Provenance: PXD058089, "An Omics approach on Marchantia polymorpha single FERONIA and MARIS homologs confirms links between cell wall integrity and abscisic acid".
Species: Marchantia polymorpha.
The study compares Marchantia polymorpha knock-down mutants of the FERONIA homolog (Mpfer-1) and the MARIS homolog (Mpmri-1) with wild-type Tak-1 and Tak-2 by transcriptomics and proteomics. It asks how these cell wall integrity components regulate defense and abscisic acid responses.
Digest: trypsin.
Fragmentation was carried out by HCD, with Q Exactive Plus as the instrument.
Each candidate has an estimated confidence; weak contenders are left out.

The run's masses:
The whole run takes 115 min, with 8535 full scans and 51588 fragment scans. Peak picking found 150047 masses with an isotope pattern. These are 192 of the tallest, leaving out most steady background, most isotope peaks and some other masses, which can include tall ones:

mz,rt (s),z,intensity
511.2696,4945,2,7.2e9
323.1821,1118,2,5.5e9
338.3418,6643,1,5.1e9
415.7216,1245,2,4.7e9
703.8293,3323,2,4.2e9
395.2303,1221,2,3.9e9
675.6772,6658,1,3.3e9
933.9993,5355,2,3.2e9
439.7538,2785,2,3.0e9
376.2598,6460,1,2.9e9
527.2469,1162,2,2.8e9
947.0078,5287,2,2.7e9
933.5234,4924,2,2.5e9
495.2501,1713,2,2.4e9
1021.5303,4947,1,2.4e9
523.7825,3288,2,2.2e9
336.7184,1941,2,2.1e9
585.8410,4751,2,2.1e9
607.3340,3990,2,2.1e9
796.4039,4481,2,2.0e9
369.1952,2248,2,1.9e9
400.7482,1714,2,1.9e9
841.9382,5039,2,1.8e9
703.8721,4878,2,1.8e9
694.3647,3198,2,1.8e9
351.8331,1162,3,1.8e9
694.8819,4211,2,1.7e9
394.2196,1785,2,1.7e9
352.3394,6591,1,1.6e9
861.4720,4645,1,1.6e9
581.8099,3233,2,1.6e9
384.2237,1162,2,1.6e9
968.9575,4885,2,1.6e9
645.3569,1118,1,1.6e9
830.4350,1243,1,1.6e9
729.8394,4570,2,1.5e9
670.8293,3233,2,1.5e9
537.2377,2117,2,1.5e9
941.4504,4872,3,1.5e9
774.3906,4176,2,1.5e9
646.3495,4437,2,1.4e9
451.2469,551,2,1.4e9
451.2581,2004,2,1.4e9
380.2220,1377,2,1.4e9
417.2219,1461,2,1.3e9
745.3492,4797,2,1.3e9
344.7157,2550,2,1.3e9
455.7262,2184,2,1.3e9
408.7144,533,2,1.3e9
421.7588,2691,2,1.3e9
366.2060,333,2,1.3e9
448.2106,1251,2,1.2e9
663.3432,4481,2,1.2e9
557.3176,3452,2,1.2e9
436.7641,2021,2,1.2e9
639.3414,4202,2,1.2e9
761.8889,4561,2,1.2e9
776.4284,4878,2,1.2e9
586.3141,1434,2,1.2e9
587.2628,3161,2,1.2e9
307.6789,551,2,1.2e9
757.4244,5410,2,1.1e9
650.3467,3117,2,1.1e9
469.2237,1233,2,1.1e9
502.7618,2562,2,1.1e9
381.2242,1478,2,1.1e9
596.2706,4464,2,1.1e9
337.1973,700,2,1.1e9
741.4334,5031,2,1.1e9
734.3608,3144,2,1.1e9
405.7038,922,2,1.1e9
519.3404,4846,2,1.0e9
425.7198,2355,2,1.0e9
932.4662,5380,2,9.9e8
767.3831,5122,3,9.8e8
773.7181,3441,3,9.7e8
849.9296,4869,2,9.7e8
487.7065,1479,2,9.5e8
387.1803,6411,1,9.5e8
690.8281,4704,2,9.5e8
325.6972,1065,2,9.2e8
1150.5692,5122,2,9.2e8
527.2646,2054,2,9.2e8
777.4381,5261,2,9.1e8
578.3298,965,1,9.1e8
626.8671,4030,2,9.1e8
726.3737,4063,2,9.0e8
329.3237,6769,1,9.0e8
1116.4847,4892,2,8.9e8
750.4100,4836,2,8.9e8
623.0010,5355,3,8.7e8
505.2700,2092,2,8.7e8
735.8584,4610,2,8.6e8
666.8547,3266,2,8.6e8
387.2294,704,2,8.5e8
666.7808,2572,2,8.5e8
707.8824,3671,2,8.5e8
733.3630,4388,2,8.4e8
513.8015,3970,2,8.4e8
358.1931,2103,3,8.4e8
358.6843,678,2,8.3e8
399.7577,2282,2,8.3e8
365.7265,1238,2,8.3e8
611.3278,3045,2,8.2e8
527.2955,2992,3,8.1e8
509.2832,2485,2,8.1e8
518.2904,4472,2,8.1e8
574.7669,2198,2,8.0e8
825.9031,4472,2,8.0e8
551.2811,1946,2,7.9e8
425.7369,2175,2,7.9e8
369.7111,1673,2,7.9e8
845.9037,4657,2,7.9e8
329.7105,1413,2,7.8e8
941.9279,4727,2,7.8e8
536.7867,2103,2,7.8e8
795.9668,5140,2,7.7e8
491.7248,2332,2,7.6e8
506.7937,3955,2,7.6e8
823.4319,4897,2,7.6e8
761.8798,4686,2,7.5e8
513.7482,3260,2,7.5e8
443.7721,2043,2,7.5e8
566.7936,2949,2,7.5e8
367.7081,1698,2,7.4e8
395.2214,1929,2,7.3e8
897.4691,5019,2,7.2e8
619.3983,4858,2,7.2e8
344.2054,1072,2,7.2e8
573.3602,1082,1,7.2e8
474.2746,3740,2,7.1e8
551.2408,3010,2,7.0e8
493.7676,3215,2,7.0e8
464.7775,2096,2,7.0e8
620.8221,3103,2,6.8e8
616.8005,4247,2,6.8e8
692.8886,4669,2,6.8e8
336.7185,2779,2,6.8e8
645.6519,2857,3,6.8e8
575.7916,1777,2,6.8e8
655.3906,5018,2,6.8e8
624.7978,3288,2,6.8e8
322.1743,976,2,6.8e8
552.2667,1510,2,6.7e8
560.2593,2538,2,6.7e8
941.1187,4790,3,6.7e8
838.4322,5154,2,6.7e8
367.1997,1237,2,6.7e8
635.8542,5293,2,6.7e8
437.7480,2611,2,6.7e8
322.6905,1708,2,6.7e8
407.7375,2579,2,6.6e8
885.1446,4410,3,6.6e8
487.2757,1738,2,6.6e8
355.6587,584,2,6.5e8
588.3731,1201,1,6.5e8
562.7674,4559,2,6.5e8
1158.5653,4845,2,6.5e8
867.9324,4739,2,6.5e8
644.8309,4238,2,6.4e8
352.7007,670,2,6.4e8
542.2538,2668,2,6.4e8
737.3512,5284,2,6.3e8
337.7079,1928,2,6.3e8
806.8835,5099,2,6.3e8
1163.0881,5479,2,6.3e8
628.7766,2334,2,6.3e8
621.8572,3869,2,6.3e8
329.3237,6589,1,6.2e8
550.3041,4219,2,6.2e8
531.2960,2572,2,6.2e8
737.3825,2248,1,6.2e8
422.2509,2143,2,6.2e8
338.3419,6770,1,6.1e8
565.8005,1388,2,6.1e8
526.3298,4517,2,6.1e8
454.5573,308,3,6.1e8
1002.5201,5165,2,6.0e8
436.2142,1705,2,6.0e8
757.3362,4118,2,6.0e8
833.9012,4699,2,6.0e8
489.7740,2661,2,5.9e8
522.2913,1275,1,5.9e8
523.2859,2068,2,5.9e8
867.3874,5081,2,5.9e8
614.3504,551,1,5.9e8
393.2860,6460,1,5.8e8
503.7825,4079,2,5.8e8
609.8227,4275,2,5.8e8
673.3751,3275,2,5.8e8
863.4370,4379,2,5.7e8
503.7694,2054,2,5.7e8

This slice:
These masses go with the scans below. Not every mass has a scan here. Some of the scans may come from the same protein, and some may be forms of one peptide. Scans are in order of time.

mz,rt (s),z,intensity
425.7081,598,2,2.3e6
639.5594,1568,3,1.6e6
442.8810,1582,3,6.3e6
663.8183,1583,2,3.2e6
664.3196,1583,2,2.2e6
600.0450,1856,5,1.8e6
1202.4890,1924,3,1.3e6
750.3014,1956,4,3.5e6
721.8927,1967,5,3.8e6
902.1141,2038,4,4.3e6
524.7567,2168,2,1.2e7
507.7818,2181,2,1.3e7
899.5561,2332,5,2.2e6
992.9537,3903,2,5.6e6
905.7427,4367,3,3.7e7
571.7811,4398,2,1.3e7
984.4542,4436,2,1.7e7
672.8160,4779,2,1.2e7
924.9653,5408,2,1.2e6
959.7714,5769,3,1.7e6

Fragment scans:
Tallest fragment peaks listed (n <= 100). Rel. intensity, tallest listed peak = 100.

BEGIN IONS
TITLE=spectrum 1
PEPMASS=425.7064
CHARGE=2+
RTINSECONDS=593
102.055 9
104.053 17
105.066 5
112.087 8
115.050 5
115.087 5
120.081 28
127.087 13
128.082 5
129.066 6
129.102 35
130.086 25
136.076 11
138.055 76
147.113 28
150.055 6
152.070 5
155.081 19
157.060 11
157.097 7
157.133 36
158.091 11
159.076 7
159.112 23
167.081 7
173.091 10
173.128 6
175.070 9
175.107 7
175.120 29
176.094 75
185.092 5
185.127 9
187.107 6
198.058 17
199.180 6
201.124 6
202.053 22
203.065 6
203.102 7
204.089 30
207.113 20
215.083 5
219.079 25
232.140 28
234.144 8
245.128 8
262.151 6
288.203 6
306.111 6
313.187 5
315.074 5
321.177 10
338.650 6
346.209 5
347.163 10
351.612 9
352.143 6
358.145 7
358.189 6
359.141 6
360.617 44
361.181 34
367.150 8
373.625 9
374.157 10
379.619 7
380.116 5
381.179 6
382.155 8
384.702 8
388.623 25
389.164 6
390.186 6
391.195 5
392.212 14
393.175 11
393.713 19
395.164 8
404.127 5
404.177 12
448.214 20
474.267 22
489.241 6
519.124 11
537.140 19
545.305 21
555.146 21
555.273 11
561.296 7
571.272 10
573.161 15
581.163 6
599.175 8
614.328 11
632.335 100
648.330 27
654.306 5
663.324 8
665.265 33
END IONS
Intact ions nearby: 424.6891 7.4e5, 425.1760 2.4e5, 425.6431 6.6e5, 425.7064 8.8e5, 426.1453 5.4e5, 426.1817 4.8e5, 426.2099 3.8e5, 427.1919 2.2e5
Peptide: AM(ox)SAIEGR
Match confidence: strong
Assigned peaks: 632.335 [y6], 361.181 [y3], 175.120 [y1], 232.140 [y2], 219.079 [b2], 474.267 [y4], 545.305 [y5], 155.081 [b2-CH4SO], 104.053 [imm(M)], 555.273 [b6-CH4SO], 158.091 [y1-NH3], 614.328 [y6-H2O], 102.055 [imm(E)], 112.087 [imm(R-NH3)], 306.111 [b3], 390.186 [y7++], 359.141 [b4-H2O], 358.189 [y7-CH4SO++], 381.179 [y7-H2O++]
Probable co-eluting peptide: TTSIGESR (2+), giving 203.102 [b2], 262.151 [y2], 391.195 [y3], 448.214 [y4], 561.296 [y5], 648.330 [y6]

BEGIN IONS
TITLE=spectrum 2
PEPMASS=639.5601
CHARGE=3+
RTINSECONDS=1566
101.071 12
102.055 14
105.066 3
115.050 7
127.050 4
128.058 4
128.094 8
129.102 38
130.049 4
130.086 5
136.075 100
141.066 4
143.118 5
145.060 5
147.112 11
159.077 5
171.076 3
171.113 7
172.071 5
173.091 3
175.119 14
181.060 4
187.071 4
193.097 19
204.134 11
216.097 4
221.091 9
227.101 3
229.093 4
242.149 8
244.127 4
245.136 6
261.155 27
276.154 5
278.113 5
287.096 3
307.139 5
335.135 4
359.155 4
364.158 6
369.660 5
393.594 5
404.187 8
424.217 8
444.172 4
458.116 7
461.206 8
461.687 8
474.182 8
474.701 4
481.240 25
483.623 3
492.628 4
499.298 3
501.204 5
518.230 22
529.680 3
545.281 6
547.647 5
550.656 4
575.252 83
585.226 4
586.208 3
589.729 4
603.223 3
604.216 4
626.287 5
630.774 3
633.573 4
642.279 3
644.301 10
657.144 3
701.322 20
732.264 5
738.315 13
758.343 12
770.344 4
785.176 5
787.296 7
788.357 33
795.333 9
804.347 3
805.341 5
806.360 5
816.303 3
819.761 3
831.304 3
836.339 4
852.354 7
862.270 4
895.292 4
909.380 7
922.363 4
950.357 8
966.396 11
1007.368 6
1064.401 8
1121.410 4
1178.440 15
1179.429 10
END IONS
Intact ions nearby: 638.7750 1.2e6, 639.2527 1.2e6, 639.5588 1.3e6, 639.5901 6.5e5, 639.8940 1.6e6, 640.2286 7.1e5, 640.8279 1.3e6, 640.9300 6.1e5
Peptide: unassigned

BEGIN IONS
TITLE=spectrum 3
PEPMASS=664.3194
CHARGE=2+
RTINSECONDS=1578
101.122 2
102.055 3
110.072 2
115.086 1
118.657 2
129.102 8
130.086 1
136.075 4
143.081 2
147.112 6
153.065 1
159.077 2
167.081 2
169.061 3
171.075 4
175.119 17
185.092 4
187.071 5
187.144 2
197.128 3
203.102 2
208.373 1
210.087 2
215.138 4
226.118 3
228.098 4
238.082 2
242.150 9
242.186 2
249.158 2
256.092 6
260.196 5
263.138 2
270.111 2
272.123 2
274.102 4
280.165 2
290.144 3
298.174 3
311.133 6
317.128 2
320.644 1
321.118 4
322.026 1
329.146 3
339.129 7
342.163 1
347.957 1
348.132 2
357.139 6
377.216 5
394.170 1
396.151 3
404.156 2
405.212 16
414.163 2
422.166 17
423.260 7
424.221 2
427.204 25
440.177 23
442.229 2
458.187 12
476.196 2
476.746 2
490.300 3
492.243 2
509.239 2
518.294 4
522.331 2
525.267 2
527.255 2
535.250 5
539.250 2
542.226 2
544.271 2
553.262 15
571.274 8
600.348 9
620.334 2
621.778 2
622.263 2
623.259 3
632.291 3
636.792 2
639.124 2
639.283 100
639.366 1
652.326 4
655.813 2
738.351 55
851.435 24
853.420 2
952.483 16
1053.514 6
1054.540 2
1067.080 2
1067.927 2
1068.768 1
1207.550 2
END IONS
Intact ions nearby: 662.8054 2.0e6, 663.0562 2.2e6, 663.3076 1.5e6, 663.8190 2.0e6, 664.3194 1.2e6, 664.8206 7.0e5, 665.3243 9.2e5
Peptide: EGSTTIVPDHDR picked at isotope +1
Match confidence: very strong
Assigned peaks: 639.283 [y5], 738.351 [y6], 427.204 [y3], 851.435 [y7], 175.119 [y1], 952.483 [y8], 458.187 [b5-H2O], 571.274 [b6-H2O], 256.092 [b3-H2O], 357.139 [b4-H2O], 187.071 [b2], 185.092 [int(TT-H2O)], 274.102 [b3], 215.138 [int(TI)], 197.128 [int(VP)], 169.061 [b2-H2O], 290.144 [y2], 102.055 [a1], 622.263 [y5-NH3], 203.102 [int(TT)], 476.746 [y8++], 187.144 [int(TI-CO)], 110.072 [imm(H)], 542.226 [y4], 476.196 [b5], 159.077 [a2]

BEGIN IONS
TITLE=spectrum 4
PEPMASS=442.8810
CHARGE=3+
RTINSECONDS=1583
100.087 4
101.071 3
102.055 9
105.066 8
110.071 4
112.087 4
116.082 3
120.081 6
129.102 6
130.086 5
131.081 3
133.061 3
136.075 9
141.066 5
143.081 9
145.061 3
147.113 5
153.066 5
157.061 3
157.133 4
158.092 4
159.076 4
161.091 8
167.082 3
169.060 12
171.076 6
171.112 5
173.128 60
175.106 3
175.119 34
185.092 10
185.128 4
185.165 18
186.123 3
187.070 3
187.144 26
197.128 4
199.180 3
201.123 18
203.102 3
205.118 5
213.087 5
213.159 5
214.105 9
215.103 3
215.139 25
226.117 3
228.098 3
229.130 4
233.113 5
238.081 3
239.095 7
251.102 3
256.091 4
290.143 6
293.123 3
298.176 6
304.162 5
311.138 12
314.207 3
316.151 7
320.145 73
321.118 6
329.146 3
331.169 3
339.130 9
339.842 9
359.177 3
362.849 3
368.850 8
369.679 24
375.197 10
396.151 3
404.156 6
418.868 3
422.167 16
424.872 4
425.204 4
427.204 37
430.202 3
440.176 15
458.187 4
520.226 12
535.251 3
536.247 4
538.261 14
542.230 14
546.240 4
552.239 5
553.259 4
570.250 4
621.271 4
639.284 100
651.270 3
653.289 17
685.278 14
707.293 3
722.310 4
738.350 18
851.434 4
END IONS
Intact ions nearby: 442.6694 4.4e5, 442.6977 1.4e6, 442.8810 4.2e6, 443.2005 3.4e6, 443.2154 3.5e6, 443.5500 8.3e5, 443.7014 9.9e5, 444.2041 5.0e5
Peptide: EGSTTIVPDHDR
Match confidence: very strong
Assigned peaks: 639.284 [y5], 320.145 [y5++], 427.204 [y3], 175.119 [y1], 187.144 [int(TI-CO)], 215.139 [int(TI)], 369.679 [y6++], 185.165 [int(IV-CO)], 738.350 [y6], 542.230 [y4], 311.138 [y5-H2O++], 169.060 [b2-H2O], 185.092 [int(PD-CO)], 102.055 [a1], 214.105 [y3++], 290.143 [y2], 213.159 [int(IV)], 213.087 [int(PD)], 851.434 [y7], 197.128 [int(VP)], 158.092 [y1-NH3], 621.271 [y5-H2O], 159.076 [a2], 256.091 [b3-H2O], 112.087 [imm(R-NH3)], 110.071 [imm(H)], 458.187 [b5-H2O], 187.070 [b2], 203.102 [int(TT)], 314.207 [int(TIV)], 175.106 [int(TT-CO)], 145.061 [int(GS)]

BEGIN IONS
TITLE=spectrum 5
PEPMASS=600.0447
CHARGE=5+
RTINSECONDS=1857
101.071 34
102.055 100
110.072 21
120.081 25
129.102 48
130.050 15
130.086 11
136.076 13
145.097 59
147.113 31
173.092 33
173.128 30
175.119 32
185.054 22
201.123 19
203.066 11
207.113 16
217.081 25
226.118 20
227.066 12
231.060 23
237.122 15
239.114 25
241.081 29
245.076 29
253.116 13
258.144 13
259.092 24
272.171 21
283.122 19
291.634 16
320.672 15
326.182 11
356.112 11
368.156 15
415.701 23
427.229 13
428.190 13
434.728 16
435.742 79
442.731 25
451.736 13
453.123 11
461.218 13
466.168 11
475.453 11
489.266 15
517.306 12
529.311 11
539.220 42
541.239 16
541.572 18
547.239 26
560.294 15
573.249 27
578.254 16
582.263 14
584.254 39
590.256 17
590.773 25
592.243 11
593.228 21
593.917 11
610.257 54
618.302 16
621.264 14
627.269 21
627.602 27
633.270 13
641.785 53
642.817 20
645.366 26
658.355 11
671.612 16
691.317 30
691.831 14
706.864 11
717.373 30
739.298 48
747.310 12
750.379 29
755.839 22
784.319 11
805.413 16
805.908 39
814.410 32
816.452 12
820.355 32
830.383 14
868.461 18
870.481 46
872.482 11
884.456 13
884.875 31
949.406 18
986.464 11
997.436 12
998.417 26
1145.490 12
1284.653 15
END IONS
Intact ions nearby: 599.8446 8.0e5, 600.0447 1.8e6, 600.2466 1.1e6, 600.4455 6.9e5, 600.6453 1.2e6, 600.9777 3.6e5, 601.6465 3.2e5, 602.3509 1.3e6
Peptide: THENGAEEDDEEEEVHAEDGDEEKPR picked at isotope +1
Match confidence: very strong
Assigned peaks: 102.055 [imm(E)], 610.257 [b6], 641.785 [y11++], 739.298 [b7], 539.220 [b5], 175.119 [y1], 820.355 [y14++], 884.875 [y15++], 691.317 [y12++], 573.249 [y10++], 547.239 [y14+++], 998.417 [y17-NH3++], 239.114 [b2], 415.701 [y7++], 755.839 [y13++], 272.171 [y2], 110.072 [imm(H)], 593.228 [b6-NH3], 949.406 [y16++], 590.256 [y15+++], 671.612 [y17+++], 368.156 [b3], 320.672 [y5-H2O++], 582.263 [a6], 428.190 [y11+++], 633.270 [y16+++], 461.218 [y12+++], 1145.490 [y10], 592.243 [b6-H2O], 529.311 [y4], 658.355 [y5]

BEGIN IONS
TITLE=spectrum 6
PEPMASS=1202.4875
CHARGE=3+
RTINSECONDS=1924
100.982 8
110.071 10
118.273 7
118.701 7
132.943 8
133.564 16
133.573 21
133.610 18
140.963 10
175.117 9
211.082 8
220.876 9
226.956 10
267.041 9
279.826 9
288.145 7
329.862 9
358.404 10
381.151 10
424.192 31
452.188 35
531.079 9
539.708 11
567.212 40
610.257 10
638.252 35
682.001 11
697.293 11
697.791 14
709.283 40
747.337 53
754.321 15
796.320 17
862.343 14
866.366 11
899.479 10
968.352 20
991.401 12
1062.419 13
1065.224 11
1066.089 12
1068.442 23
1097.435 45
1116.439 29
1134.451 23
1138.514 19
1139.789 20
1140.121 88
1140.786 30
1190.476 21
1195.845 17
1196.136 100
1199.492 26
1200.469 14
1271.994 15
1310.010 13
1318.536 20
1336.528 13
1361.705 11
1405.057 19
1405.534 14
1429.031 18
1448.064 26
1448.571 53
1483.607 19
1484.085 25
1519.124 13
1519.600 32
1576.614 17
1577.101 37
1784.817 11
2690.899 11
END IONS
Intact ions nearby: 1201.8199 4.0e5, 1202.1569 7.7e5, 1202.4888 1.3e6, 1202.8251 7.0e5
Peptide: ADAGHDAASGDQQEDEEEQLNGHHAEDGEQNGSR picked at isotope +2
Match confidence: weak
Next best: ADAGHDAASGDQQ(deam)EDEEEQLNGHHAEDGEQNGSR picked at isotope +1 [very weak]; ADAGHDAASGDQ(deam)QEDEEEQLNGHHAEDGEQNGSR picked at isotope +1 [very weak]
Assigned peaks for the leading candidate: 1196.136 [precursor-NH3+++], 1140.121 [y32+++ isotope], 747.337 [y7], 1448.571 [b28-H2O++], 1097.435 [b21-NH3++], 709.283 [b8], 567.212 [b6], 1577.101 [b30-H2O++], 638.252 [b7], 452.188 [b5], 424.192 [a5], 1199.492 [y11], 1448.064 [y26++], 1134.451 [b22++], 1068.442 [y19++], 1190.476 [y21++], 1318.536 [y23++], 1139.789 [y32+++], 968.352 [b11], 1483.607 [y27++], 1429.031 [b27++], 796.320 [b9], 1576.614 [y29++], 754.321 [y14++], 697.791 [y13++ isotope], 862.343 [y8], 1310.010 [y23-NH3++], 1062.419 [y10], 1519.124 [y28++], 1336.528 [b14-NH3], 991.401 [y9], 539.708 [b12-H2O++], 697.293 [y13++], 866.366 [y16-NH3++], 610.257 [a7], 110.071 [imm(H)], 381.151 [int(DAGH)], 175.117 [y1]

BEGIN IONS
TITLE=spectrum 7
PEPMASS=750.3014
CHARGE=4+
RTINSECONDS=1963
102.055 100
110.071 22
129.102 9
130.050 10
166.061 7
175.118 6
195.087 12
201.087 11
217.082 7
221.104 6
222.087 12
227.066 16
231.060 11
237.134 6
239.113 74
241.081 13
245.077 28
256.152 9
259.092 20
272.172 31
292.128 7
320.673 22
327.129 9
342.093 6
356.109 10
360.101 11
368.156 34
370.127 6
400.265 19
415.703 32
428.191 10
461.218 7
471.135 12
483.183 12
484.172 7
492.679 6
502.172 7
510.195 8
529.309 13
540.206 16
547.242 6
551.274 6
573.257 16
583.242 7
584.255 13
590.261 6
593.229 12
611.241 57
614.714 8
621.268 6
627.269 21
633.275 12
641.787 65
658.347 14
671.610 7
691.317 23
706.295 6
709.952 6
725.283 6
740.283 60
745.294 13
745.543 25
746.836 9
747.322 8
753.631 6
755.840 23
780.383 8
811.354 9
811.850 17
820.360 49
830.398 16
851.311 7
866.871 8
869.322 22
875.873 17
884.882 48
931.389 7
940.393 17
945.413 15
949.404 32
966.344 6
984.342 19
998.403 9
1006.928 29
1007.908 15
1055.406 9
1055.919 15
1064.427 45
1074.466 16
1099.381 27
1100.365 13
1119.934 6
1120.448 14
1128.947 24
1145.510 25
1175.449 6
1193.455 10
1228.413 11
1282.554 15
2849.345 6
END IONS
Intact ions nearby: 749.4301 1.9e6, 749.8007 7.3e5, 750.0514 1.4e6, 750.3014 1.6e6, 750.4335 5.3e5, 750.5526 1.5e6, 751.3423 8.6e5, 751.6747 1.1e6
Peptide: THEN(deam)GAEEDDEEEEVHAEDGDEEKPR picked at isotope +2
Match confidence: strong
Assigned peaks: 102.055 [imm(E)], 239.113 [b2], 641.787 [y11++], 740.283 [b7], 611.241 [b6], 820.360 [y14++], 884.882 [y15++], 1064.427 [y18++], 368.156 [b3], 949.404 [y16++], 415.703 [y7++], 272.172 [y2], 1006.928 [y17++], 245.077 [int(EN(deam))], 1099.381 [b10], 745.543 [precursor-NH3++++], 1145.510 [y10], 1128.947 [y19++], 691.317 [y12++], 755.840 [y13++], 110.071 [imm(H)], 869.322 [b8], 320.673 [y5-H2O++], 259.092 [int(EE)], 984.342 [b9], 400.265 [y3], 811.850 [y14-NH3++], 940.393 [y16-H2O++], 875.873 [y15-H2O++], 540.206 [b5], 1074.466 [y9], 227.066 [int(EN(deam)-H2O)], 830.398 [y7], 573.257 [y10++], 1055.919 [y18-NH3++], 1282.554 [y11], 945.413 [y8], 1120.448 [y19-NH3++], 658.347 [y5], 529.309 [y4], 241.081 [int(EE-H2O)], 745.294 [precursor-H2O++++], 593.229 [b6-H2O], 483.183 [b4], 633.275 [y16+++], 201.087 [int(AE)], 360.101 [int(EDD)], 1228.413 [b11], 231.060 [int(DD)], 428.191 [y11+++], 1193.455 [y20++], 811.354 [y14-H2O++], 746.836 [y13-H2O++], 998.403 [y17-NH3++], 256.152 [y4-H2O++], 747.322 [y13-NH3++], 614.714 [b11++], 484.172 [b9-NH3++], 583.242 [a6], 851.311 [b8-H2O], 671.610 [y17+++], 461.218 [y12+++], 217.082 [int(EN(deam)-CO)], 1119.934 [y19-H2O++], 709.952 [y18+++], 237.134 [int(VH)], 175.118 [y1], 966.344 [b9-H2O], 547.242 [y14+++], 492.679 [b9++], 342.093 [int(EDD-H2O)], 221.104 [b2-H2O], 590.261 [y15+++]

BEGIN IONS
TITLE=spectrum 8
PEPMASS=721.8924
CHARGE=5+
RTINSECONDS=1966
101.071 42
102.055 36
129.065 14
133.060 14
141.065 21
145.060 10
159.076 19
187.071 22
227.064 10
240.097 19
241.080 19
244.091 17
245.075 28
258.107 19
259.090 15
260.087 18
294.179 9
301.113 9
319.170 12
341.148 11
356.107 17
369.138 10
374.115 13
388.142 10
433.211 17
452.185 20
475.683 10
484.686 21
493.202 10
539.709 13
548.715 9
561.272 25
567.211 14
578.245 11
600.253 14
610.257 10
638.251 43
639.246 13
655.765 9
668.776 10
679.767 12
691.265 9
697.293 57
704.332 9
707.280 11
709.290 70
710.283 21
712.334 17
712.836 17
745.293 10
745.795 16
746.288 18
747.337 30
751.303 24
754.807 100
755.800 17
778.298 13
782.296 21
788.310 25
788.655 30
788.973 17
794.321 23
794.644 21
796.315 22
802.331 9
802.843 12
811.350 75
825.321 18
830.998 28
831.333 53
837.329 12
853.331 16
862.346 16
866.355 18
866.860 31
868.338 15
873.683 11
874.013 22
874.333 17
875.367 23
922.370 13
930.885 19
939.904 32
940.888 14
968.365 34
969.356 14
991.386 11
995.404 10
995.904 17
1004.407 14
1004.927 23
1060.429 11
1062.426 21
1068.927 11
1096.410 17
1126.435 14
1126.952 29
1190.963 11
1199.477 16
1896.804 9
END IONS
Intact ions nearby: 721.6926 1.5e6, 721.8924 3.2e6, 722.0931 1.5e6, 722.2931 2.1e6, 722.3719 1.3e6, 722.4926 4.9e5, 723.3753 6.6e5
Peptide: ADAGHDAASGDQQEDEEEQLN(deam)GHHAEDGEQNGSR picked at isotope +1
Match confidence: strong
Assigned peaks: 754.807 [y14++], 811.350 [y15++], 709.290 [b8], 697.293 [y13++], 638.251 [b7], 101.071 [imm(Q)], 102.055 [imm(E)], 968.365 [b11], 939.904 [y17++], 866.860 [y16-NH3++], 747.337 [y7], 245.075 [int(ED)], 561.272 [y5], 751.303 [y20+++], 875.367 [y16++], 794.321 [y21+++], 187.071 [b2], 796.315 [b9], 1062.426 [y10], 484.686 [b11++], 452.185 [b5], 241.080 [int(EE-H2O)], 930.885 [y17-H2O++], 240.097 [b3-H2O], 258.107 [b3], 159.076 [a2], 260.087 [int(SGD)], 746.288 [y14-NH3++], 866.355 [y16-H2O++], 356.107 [int(EDE-H2O)], 433.211 [y4], 1096.410 [b12], 244.091 [int(DQ)], 995.904 [y18-NH3++], 853.331 [b10], 862.346 [y8], 745.795 [y14-H2O++], 1199.477 [y11], 259.090 [int(EE)], 567.211 [b6], 1004.407 [y18++], 1126.435 [b22-NH3++], 129.065 [int(AG)], 600.253 [y11++], 778.298 [b9-H2O], 374.115 [int(EDE)], 539.709 [b12-H2O++], 319.170 [y3], 802.843 [y15-NH3++], 1068.927 [y19++], 1190.963 [y21++], 1060.429 [y19-NH3++], 991.386 [y9], 388.142 [int(SGDQ)], 995.404 [y18-H2O++], 668.776 [y12++], 475.683 [b11-H2O++], 145.060 [int(SG)], 610.257 [a7], 227.064 [int(ED-H2O)], 301.113 [int(GDQ)], 548.715 [b12++], 691.265 [b8-H2O], 802.331 [y15-H2O++]

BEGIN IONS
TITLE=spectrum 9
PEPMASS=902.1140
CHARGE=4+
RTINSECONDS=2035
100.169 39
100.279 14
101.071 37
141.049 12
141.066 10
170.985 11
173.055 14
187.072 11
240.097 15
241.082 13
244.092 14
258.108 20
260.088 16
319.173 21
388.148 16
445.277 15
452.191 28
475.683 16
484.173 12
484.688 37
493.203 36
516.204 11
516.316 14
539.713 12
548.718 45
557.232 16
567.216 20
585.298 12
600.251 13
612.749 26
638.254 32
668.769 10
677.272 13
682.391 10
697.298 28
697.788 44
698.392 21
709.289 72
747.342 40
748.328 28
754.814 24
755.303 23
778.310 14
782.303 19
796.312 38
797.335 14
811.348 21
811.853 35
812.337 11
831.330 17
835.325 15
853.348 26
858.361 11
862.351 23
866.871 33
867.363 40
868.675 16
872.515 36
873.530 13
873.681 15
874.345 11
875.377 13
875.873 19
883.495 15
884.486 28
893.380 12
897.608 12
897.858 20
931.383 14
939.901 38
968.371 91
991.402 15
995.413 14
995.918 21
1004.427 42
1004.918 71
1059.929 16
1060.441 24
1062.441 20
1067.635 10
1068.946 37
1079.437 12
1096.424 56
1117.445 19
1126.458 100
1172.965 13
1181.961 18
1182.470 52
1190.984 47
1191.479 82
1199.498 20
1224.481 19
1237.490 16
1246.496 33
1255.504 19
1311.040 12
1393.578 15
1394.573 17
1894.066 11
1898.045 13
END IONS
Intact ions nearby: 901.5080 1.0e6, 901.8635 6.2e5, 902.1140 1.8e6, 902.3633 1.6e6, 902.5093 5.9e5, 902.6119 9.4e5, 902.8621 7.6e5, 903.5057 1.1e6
Peptide: ADAGHDAASGDQQEDEEEQLN(deam)GHHAEDGEQNGSR picked at isotope +1
Match confidence: strong
Assigned peaks: 1126.458 [y20++], 968.371 [b11], 1191.479 [y21++ isotope], 709.289 [b8], 1096.424 [b12], 1182.470 [y11-NH3], 1190.984 [y21++], 548.718 [b12++], 1004.427 [y18++], 747.342 [y7], 796.312 [b9], 939.901 [y17++], 484.688 [b11++], 101.071 [imm(Q)], 1068.946 [y19++], 811.853 [y15++ isotope], 866.871 [y16-NH3++], 1246.496 [y22-NH3++], 638.254 [b7], 697.298 [y13++], 452.191 [b5], 853.348 [b10], 612.749 [b13++], 1060.441 [y19-NH3++], 754.814 [y14++], 862.351 [y8], 995.918 [y18-NH3++], 319.173 [y3], 811.348 [y15++], 258.108 [b3], 567.216 [b6], 1062.441 [y10], 1199.498 [y11], 897.858 [precursor-NH3++++ isotope], 875.873 [y16++ isotope], 1117.445 [y20-H2O++], 1224.481 [b13], 1181.961 [y21-H2O++], 1394.573 [y13 isotope], 475.683 [b11-H2O++], 388.148 [int(SGDQ)], 1059.929 [y19-H2O++], 260.088 [int(SGD)], 991.402 [y9], 240.097 [b3-H2O], 1393.578 [y13], 835.325 [b10-H2O], 244.092 [int(DQ)], 995.413 [y18-H2O++], 173.055 [int(GD)], 931.383 [y17-NH3++], 778.310 [b9-H2O], 875.377 [y16++], 600.251 [y11++], 677.272 [b14++], 539.713 [b12-H2O++], 897.608 [precursor-NH3++++], 187.072 [b2]

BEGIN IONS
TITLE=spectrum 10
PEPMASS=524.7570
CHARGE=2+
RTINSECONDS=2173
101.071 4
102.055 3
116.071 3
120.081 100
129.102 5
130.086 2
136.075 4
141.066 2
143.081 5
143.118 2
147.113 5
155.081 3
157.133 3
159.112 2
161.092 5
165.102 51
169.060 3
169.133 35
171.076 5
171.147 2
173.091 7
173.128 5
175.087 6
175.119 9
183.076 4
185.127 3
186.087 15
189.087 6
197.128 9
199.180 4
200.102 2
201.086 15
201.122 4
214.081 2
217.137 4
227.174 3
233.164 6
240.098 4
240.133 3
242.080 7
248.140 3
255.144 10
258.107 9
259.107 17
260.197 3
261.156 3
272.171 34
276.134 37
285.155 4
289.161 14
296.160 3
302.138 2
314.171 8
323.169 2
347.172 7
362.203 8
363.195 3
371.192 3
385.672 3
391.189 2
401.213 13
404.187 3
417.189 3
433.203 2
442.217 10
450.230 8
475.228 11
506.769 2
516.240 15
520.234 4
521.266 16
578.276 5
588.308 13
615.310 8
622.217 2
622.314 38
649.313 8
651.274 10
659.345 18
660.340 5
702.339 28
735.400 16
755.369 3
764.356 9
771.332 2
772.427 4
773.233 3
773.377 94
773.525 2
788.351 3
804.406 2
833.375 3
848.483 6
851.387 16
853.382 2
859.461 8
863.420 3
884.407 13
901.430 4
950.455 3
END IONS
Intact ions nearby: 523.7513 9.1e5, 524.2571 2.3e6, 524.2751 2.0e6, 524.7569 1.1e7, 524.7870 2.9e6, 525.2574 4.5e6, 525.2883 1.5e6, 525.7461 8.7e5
Peptide: FQASVDEPR
Match confidence: very strong
Assigned peaks: 120.081 [imm(F)], 773.377 [y7], 276.134 [b2], 272.171 [y2], 702.339 [y6], 259.107 [b2-NH3], 516.240 [y4], 401.213 [y3], 884.407 [y8-NH3], 442.217 [y8-H2O++], 255.144 [y2-NH3], 175.119 [y1], 615.310 [y5], 347.172 [b3], 101.071 [imm(Q)], 901.430 [y8], 248.140 [a2], 755.369 [y7-H2O], 102.055 [imm(E)], 200.102 [int(QA)]
Probable co-eluting peptide: EALLTASSTR (2+), giving 201.086 [b2], 314.171 [b3], 450.230 [y4], 521.266 [y5], 622.314 [y6], 735.400 [y7], 848.483 [y8]

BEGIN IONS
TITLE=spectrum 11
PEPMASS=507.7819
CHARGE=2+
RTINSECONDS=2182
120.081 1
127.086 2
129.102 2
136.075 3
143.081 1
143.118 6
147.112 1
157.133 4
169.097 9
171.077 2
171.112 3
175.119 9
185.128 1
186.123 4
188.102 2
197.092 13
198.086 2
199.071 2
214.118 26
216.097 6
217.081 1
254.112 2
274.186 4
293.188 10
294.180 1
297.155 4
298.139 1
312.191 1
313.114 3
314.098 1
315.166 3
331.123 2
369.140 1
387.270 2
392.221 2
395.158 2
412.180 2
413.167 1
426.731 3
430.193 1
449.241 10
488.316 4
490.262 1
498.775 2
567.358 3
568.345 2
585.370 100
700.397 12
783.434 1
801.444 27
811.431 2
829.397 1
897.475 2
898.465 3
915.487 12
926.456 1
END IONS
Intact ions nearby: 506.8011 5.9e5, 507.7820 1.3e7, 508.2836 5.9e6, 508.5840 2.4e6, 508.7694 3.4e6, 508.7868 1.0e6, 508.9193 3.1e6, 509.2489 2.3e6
Peptide: VNTDPTIVR
Match confidence: very strong
Assigned peaks: 585.370 [y5], 801.444 [y7], 214.118 [b2], 197.092 [b2-NH3], 700.397 [y6], 915.487 [y8], 293.188 [y5++], 449.241 [y8-H2O++], 175.119 [y1], 216.097 [int(NT)], 186.123 [a2], 488.316 [y4], 274.186 [y2], 297.155 [b3-H2O], 898.465 [y8-NH3], 313.114 [int(NTD-H2O)], 567.358 [y5-H2O], 315.166 [b3], 568.345 [y5-NH3], 392.221 [y7-H2O++], 199.071 [int(TD-H2O)], 188.102 [int(NT-CO)], 897.475 [y8-H2O], 387.270 [y3], 198.086 [int(NT-H2O)], 331.123 [int(NTD)], 412.180 [b4-H2O], 498.775 [precursor-H2O++], 783.434 [y7-H2O], 312.191 [int(PTI)], 430.193 [b4], 217.081 [int(TD)], 413.167 [b4-NH3], 294.180 [int(PTI-H2O)], 298.139 [b3-NH3]

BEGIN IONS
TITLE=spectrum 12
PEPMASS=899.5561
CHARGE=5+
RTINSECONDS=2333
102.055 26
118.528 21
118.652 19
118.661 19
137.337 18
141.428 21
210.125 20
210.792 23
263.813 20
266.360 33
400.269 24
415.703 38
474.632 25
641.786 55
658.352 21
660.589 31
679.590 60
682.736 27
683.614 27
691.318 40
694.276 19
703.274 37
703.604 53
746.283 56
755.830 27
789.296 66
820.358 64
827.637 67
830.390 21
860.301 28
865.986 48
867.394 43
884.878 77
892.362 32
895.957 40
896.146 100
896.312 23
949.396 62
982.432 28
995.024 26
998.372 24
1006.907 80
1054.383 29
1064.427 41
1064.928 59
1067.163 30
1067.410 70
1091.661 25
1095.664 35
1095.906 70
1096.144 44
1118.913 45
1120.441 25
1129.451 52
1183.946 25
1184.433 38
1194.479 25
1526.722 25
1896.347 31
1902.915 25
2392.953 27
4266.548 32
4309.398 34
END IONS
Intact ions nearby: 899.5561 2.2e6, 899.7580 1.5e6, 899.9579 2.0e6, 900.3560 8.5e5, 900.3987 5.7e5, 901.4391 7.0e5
Peptide: IDDEEHDNEEDRTHEN(deam)GAEEDDEEEEVHAEDGDEEKPR picked at isotope +1
Match confidence: moderate
Next best: IDDEEHDN(deam)EEDRTHENGAEEDDEEEEVHAEDGDEEKPR picked at isotope +1 [very weak]
Assigned peaks for the leading candidate: 1006.907 [y17++], 884.878 [y15++], 827.637 [b21+++], 789.296 [b20+++], 820.358 [y14++], 949.396 [y16++], 679.590 [b17+++], 1064.928 [y18++ isotope], 746.283 [b19+++], 641.786 [y11++], 703.604 [b18+++ isotope], 865.986 [b22+++], 1118.913 [b19++], 1064.427 [y18++], 895.957 [precursor-NH3^5], 691.318 [y12++], 415.703 [y7++], 703.274 [b18+++], 660.589 [b16+++], 1054.383 [b18++], 755.830 [y13++], 995.024 [b25+++], 102.055 [imm(E)], 1120.441 [y19-NH3++], 400.269 [y3], 830.390 [y7], 658.352 [y5]

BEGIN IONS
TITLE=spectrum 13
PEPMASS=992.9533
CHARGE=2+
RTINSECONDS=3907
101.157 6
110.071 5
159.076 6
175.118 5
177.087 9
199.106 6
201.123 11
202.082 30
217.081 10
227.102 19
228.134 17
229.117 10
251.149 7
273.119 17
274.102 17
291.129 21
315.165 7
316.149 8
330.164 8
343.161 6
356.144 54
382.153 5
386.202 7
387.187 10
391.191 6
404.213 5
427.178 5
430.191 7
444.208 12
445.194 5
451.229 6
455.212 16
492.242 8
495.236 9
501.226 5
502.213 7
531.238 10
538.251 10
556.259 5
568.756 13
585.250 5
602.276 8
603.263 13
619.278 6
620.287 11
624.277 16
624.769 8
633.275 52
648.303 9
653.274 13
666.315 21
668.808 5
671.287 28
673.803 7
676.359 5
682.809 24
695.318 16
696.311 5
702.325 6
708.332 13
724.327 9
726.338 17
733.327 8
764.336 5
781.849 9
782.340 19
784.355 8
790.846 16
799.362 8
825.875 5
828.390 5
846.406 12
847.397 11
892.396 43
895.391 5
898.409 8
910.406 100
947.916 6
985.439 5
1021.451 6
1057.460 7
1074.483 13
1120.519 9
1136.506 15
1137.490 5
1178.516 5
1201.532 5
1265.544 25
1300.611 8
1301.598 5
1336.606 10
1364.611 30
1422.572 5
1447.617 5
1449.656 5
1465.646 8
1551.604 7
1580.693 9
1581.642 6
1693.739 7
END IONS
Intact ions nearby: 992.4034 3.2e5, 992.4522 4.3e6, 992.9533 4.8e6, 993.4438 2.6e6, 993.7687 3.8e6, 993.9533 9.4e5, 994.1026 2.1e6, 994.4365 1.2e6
Peptide: M(ox)PHLEASQPEEVTDLNSA picked at isotope +1
Match confidence: strong
Next best: MPH(ox)LEASQPEEVTDLNSA picked at isotope +1 [very weak]
Assigned peaks for the leading candidate: 910.406 [b8], 356.144 [int(PEE)], 633.275 [b11++], 892.396 [b8-H2O], 202.082 [int(NS)], 1364.611 [b12], 671.287 [int(PEEVTD)], 1265.544 [b11], 682.809 [b12++], 291.129 [y3], 227.102 [int(PE)], 782.340 [b7], 274.102 [y3-NH3], 273.119 [y3-H2O], 228.134 [int(LN)], 624.277 [b5], 455.212 [int(PEEV)], 790.846 [b14++], 695.318 [b6], 1136.506 [b10], 603.263 [y6-NH3], 568.756 [b10++], 1074.483 [y10], 444.208 [int(TDLN)], 846.406 [b8-CH4SO], 620.287 [y6], 201.123 [int(VT)], 229.117 [int(EV)], 217.081 [int(TD)], 387.187 [y4-NH3], 495.236 [b4], 1580.693 [b14], 724.327 [b13-H2O++], 177.087 [y2], 602.276 [y6-H2O], 733.327 [b13++], 330.164 [int(EVT)], 1300.611 [b12-CH4SO], 1465.646 [b13], 316.149 [int(VTD)], 430.191 [int(DLNS)], 1057.460 [y10-NH3], 386.202 [y4-H2O], 315.165 [int(LNS)], 251.149 [int(HL)], 502.213 [y5-NH3], 673.803 [b12-H2O++], 343.161 [int(DLN)], 159.076 [y2-H2O], 451.229 [int(HLEA)], 199.106 [int(PE-CO)], 702.325 [y7-NH3], 404.213 [y4], 382.153 [b3], 764.336 [b7-H2O], 501.226 [y5-H2O], 556.259 [int(PEEVT)], 445.194 [int(EVTD)], 110.071 [imm(H)]

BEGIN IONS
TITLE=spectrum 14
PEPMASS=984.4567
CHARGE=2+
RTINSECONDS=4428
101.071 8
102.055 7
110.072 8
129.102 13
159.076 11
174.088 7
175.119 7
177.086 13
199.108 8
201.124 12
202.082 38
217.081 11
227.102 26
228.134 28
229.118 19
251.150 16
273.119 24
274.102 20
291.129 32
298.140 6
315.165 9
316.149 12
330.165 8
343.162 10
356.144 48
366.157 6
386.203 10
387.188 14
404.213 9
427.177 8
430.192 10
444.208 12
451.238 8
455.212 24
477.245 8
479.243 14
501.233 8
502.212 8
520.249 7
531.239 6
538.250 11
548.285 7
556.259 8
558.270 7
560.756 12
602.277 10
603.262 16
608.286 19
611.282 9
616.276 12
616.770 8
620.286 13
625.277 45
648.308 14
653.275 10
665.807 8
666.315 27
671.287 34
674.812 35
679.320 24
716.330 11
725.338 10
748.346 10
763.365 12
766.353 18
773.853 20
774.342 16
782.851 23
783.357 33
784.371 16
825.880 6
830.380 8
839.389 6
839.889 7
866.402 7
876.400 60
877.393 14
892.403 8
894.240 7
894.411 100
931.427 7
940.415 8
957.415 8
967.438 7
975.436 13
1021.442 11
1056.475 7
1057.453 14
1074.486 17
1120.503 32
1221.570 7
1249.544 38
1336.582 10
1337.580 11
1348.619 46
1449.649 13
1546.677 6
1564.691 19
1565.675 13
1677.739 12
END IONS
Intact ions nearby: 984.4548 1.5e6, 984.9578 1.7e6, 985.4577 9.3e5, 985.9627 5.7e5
Peptide: MPHLEASQPEEVTDLNSA
Match confidence: very strong
Assigned peaks: 894.411 [b8], 876.400 [b8-H2O], 356.144 [int(PEE)], 1348.619 [b12], 625.277 [b11++], 1249.544 [b11], 202.082 [int(NS)], 674.812 [b12++], 671.287 [int(PEEVTD)], 783.357 [b14++ isotope], 1120.503 [b10], 291.129 [y3], 228.134 [int(LN)], 227.102 [int(PE)], 273.119 [y3-H2O], 455.212 [int(PEEV)], 679.320 [b6], 782.851 [b14++], 274.102 [y3-NH3], 229.118 [int(EV)], 1564.691 [b14], 608.286 [b5], 766.353 [b7], 1074.486 [y10], 251.150 [int(HL)], 774.342 [b14-NH3++], 603.262 [y6-NH3], 479.243 [b4], 877.393 [b8-NH3], 387.188 [y4-NH3], 620.286 [y6], 177.086 [y2], 316.149 [int(VTD)], 560.756 [b10++], 616.276 [b11-H2O++], 444.208 [int(TDLN)], 201.124 [int(VT)], 217.081 [int(TD)], 716.330 [b13-H2O++], 159.076 [y2-H2O], 386.203 [y4-H2O], 748.346 [b7-H2O], 602.277 [y6-H2O], 343.162 [int(DLN)], 725.338 [b13++], 430.192 [int(DLNS)], 404.213 [y4], 315.165 [int(LNS)], 665.807 [b12-H2O++], 502.212 [y5-NH3], 830.380 [y8-H2O], 101.071 [imm(Q)], 477.245 [int(PHLE)], 110.072 [imm(H)], 501.233 [y5-H2O], 556.259 [int(PEEVT)], 330.165 [int(EVT)], 199.108 [int(PE-CO)], 616.770 [b11-NH3++], 1056.475 [y10-H2O], 839.889 [b15++ isotope], 548.285 [int(PHLEA)], 102.055 [imm(E)], 174.088 [int(NS-CO)], 366.157 [b3], 1546.677 [b14-H2O], 298.140 [int(VTD-H2O)], 839.389 [b15++]

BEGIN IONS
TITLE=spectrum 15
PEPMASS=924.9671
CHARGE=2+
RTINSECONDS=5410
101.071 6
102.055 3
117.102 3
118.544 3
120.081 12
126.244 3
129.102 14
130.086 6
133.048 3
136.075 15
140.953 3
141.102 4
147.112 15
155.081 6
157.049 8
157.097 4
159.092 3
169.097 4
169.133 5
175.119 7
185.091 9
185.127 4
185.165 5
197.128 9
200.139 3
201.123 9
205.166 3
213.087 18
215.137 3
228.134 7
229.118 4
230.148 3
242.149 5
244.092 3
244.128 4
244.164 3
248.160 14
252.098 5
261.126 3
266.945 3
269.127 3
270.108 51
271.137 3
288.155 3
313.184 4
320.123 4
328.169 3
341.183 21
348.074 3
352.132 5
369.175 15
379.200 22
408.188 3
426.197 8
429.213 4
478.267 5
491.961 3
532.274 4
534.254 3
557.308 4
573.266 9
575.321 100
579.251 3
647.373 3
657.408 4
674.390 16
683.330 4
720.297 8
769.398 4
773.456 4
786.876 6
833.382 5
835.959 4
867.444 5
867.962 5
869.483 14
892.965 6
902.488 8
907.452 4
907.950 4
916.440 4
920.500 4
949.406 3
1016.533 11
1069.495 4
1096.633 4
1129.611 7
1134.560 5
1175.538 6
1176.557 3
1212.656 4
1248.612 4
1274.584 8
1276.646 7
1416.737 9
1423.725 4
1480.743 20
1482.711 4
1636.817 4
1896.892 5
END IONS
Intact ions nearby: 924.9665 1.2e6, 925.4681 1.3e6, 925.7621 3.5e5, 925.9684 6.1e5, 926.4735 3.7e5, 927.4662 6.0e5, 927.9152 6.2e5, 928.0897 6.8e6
Peptide: DPGVGFM(ox)LNEVVPVMTK
Match confidence: very strong
Assigned peaks: 575.321 [y5], 270.108 [b3], 379.200 [y3], 341.183 [a4], 1480.743 [y13], 213.087 [b2], 674.390 [y6], 147.112 [y1], 369.175 [b4], 129.102 [y1-H2O], 248.160 [y2], 120.081 [imm(F)], 1016.533 [y9], 185.091 [a2], 573.266 [b6], 197.128 [int(VP)], 201.123 [int(EV-CO)], 426.197 [b5], 902.488 [y8], 1274.584 [b12], 720.297 [b7], 1129.611 [y10], 1276.646 [y11], 228.134 [int(LN)], 130.086 [y1-NH3], 155.081 [int(PG)], 1175.538 [b11], 892.965 [precursor-CH4SO++], 867.444 [y16++], 252.098 [b3-H2O], 169.133 [int(VP-CO)], 833.382 [b8], 352.132 [int(GFM(ox))], 478.267 [y4], 1212.656 [y11-CH4SO], 557.308 [y5-H2O], 429.213 [int(PVMT)], 916.440 [precursor-NH3++], 1423.725 [y12], 1636.817 [y15], 773.456 [y7], 157.097 [int(GV)], 229.118 [int(EV)], 244.092 [int(NE)], 230.148 [y2-H2O], 408.188 [b5-H2O], 261.126 [int(M(ox)L)], 328.169 [int(PVM)], 102.055 [imm(E)], 200.139 [int(LN-CO)]

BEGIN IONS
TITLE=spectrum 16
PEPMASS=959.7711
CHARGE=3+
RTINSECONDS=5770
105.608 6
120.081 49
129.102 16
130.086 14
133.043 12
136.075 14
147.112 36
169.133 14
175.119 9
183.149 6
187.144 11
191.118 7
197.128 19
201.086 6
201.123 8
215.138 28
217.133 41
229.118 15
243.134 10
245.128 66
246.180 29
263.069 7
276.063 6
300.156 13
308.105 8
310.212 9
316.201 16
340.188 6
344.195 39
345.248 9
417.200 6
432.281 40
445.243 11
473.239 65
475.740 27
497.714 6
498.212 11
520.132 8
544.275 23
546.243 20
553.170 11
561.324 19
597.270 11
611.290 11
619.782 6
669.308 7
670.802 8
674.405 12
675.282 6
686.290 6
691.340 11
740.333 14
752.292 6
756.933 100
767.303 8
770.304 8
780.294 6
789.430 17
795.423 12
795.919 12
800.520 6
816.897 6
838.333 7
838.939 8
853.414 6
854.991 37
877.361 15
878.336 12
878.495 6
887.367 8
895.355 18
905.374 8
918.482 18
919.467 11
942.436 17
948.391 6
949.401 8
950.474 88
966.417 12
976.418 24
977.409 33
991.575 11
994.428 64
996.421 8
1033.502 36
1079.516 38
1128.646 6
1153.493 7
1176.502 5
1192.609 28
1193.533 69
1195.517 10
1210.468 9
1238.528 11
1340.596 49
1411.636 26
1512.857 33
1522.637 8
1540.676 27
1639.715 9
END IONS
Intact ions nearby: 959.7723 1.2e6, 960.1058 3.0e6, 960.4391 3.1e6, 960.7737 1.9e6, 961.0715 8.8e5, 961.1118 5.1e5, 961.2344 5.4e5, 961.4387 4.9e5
Peptide: TLYC(cam)NDAGVPFVEAFC(cam)DEDLESVVK
Match confidence: very strong
Assigned peaks: 1193.533 [y10], 245.128 [int(PF)], 473.239 [int(PFVE)], 994.428 [b9], 1340.596 [y11], 120.081 [imm(F)], 217.133 [int(PF-CO)], 432.281 [y4], 344.195 [int(VPF)], 1033.502 [y9], 147.112 [y1], 977.409 [b9-NH3], 246.180 [y2], 215.138 [b2], 1540.676 [y13], 1411.636 [y12], 976.418 [b9-H2O], 544.275 [int(PFVEA)], 197.128 [b2-H2O], 561.324 [y5], 895.355 [b8], 918.482 [y8], 789.430 [y7], 942.436 [y16++], 129.102 [y1-H2O], 229.118 [int(VE)], 130.086 [y1-NH3], 136.075 [imm(Y)], 300.156 [int(VEA)], 133.043 [imm(C(cam))], 878.336 [b8-NH3], 674.405 [y6], 691.340 [int(PFVEAF)], 597.270 [y10++], 187.144 [a2], 553.170 [int(YC(cam)ND)], 243.134 [int(LE)], 345.248 [y3], 201.123 [int(VE-CO)], 670.802 [y11++], 520.132 [int(C(cam)DED)], 308.105 [int(FC(cam))], 767.303 [b6], 838.333 [b7], 276.063 [int(C(cam)D)], 201.086 [int(EA)], 1176.502 [y10-NH3]

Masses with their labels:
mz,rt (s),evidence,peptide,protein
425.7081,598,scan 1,AM(ox)SAIEGR,Uncharacterized protein (A0A176VVZ0)
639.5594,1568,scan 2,unknown,-
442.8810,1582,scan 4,EGSTTIVPDHDR,Uncharacterized protein (A0A176VVZ0)
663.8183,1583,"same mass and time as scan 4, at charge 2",EGSTTIVPDHDR,Uncharacterized protein (A0A176VVZ0)
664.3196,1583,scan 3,EGSTTIVPDHDR picked at isotope +1,Uncharacterized protein (A0A176VVZ0)
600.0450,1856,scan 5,THENGAEEDDEEEEVHAEDGDEEKPR picked at isotope +1,Hypervirulence associated protein TUDOR domain-containing protein (A0A176WF44)
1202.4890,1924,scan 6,ADAGHDAASGDQQEDEEEQLNGHHAEDGEQNGSR picked at isotope +2 (uncertain),Hypervirulence associated protein TUDOR domain-containing protein (A0A176WF44)
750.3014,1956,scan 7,THEN(deam)GAEEDDEEEEVHAEDGDEEKPR picked at isotope +2,Hypervirulence associated protein TUDOR domain-containing protein (A0A176WF44)
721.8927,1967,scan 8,ADAGHDAASGDQQEDEEEQLN(deam)GHHAEDGEQNGSR picked at isotope +1,Hypervirulence associated protein TUDOR domain-containing protein (A0A176WF44)
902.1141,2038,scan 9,ADAGHDAASGDQQEDEEEQLN(deam)GHHAEDGEQNGSR picked at isotope +1,Hypervirulence associated protein TUDOR domain-containing protein (A0A176WF44)
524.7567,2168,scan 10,FQASVDEPR,Hypervirulence associated protein TUDOR domain-containing protein (A0A176WF44)
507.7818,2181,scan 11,VNTDPTIVR,Uncharacterized protein (A0A176VVZ0)
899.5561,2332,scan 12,IDDEEHDNEEDRTHEN(deam)GAEEDDEEEEVHAEDGDEEKPR picked at isotope +1 (uncertain),Hypervirulence associated protein TUDOR domain-containing protein (A0A176WF44)
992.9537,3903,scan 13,M(ox)PHLEASQPEEVTDLNSA picked at isotope +1 (site uncertain),Hypervirulence associated protein TUDOR domain-containing protein (A0A176WF44)
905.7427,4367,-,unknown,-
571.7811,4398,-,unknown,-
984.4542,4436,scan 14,MPHLEASQPEEVTDLNSA,Hypervirulence associated protein TUDOR domain-containing protein (A0A176WF44)
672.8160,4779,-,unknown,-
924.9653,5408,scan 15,DPGVGFM(ox)LNEVVPVMTK,Uncharacterized protein (A0A176VVZ0)
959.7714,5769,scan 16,TLYC(cam)NDAGVPFVEAFC(cam)DEDLESVVK,Uncharacterized protein (A0A176VVZ0)

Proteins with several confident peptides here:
- Scans 1, 3, 4, 11, 15 and 16: 5 peptides of Uncharacterized protein (AXG93_2622s1020, A0A176VVZ0). These scans cover residues 96-129, 206-217, 305-321 and 377-384 of its 541 residues.
- Scans 5, 6, 7, 8, 9, 10, 12, 13 and 14: 5 peptides of Hypervirulence associated protein TUDOR domain-containing protein (AXG93_1962s1100, A0A176WF44). These scans cover residues 62-70, 92-163 and 229-246 of its 246 residues.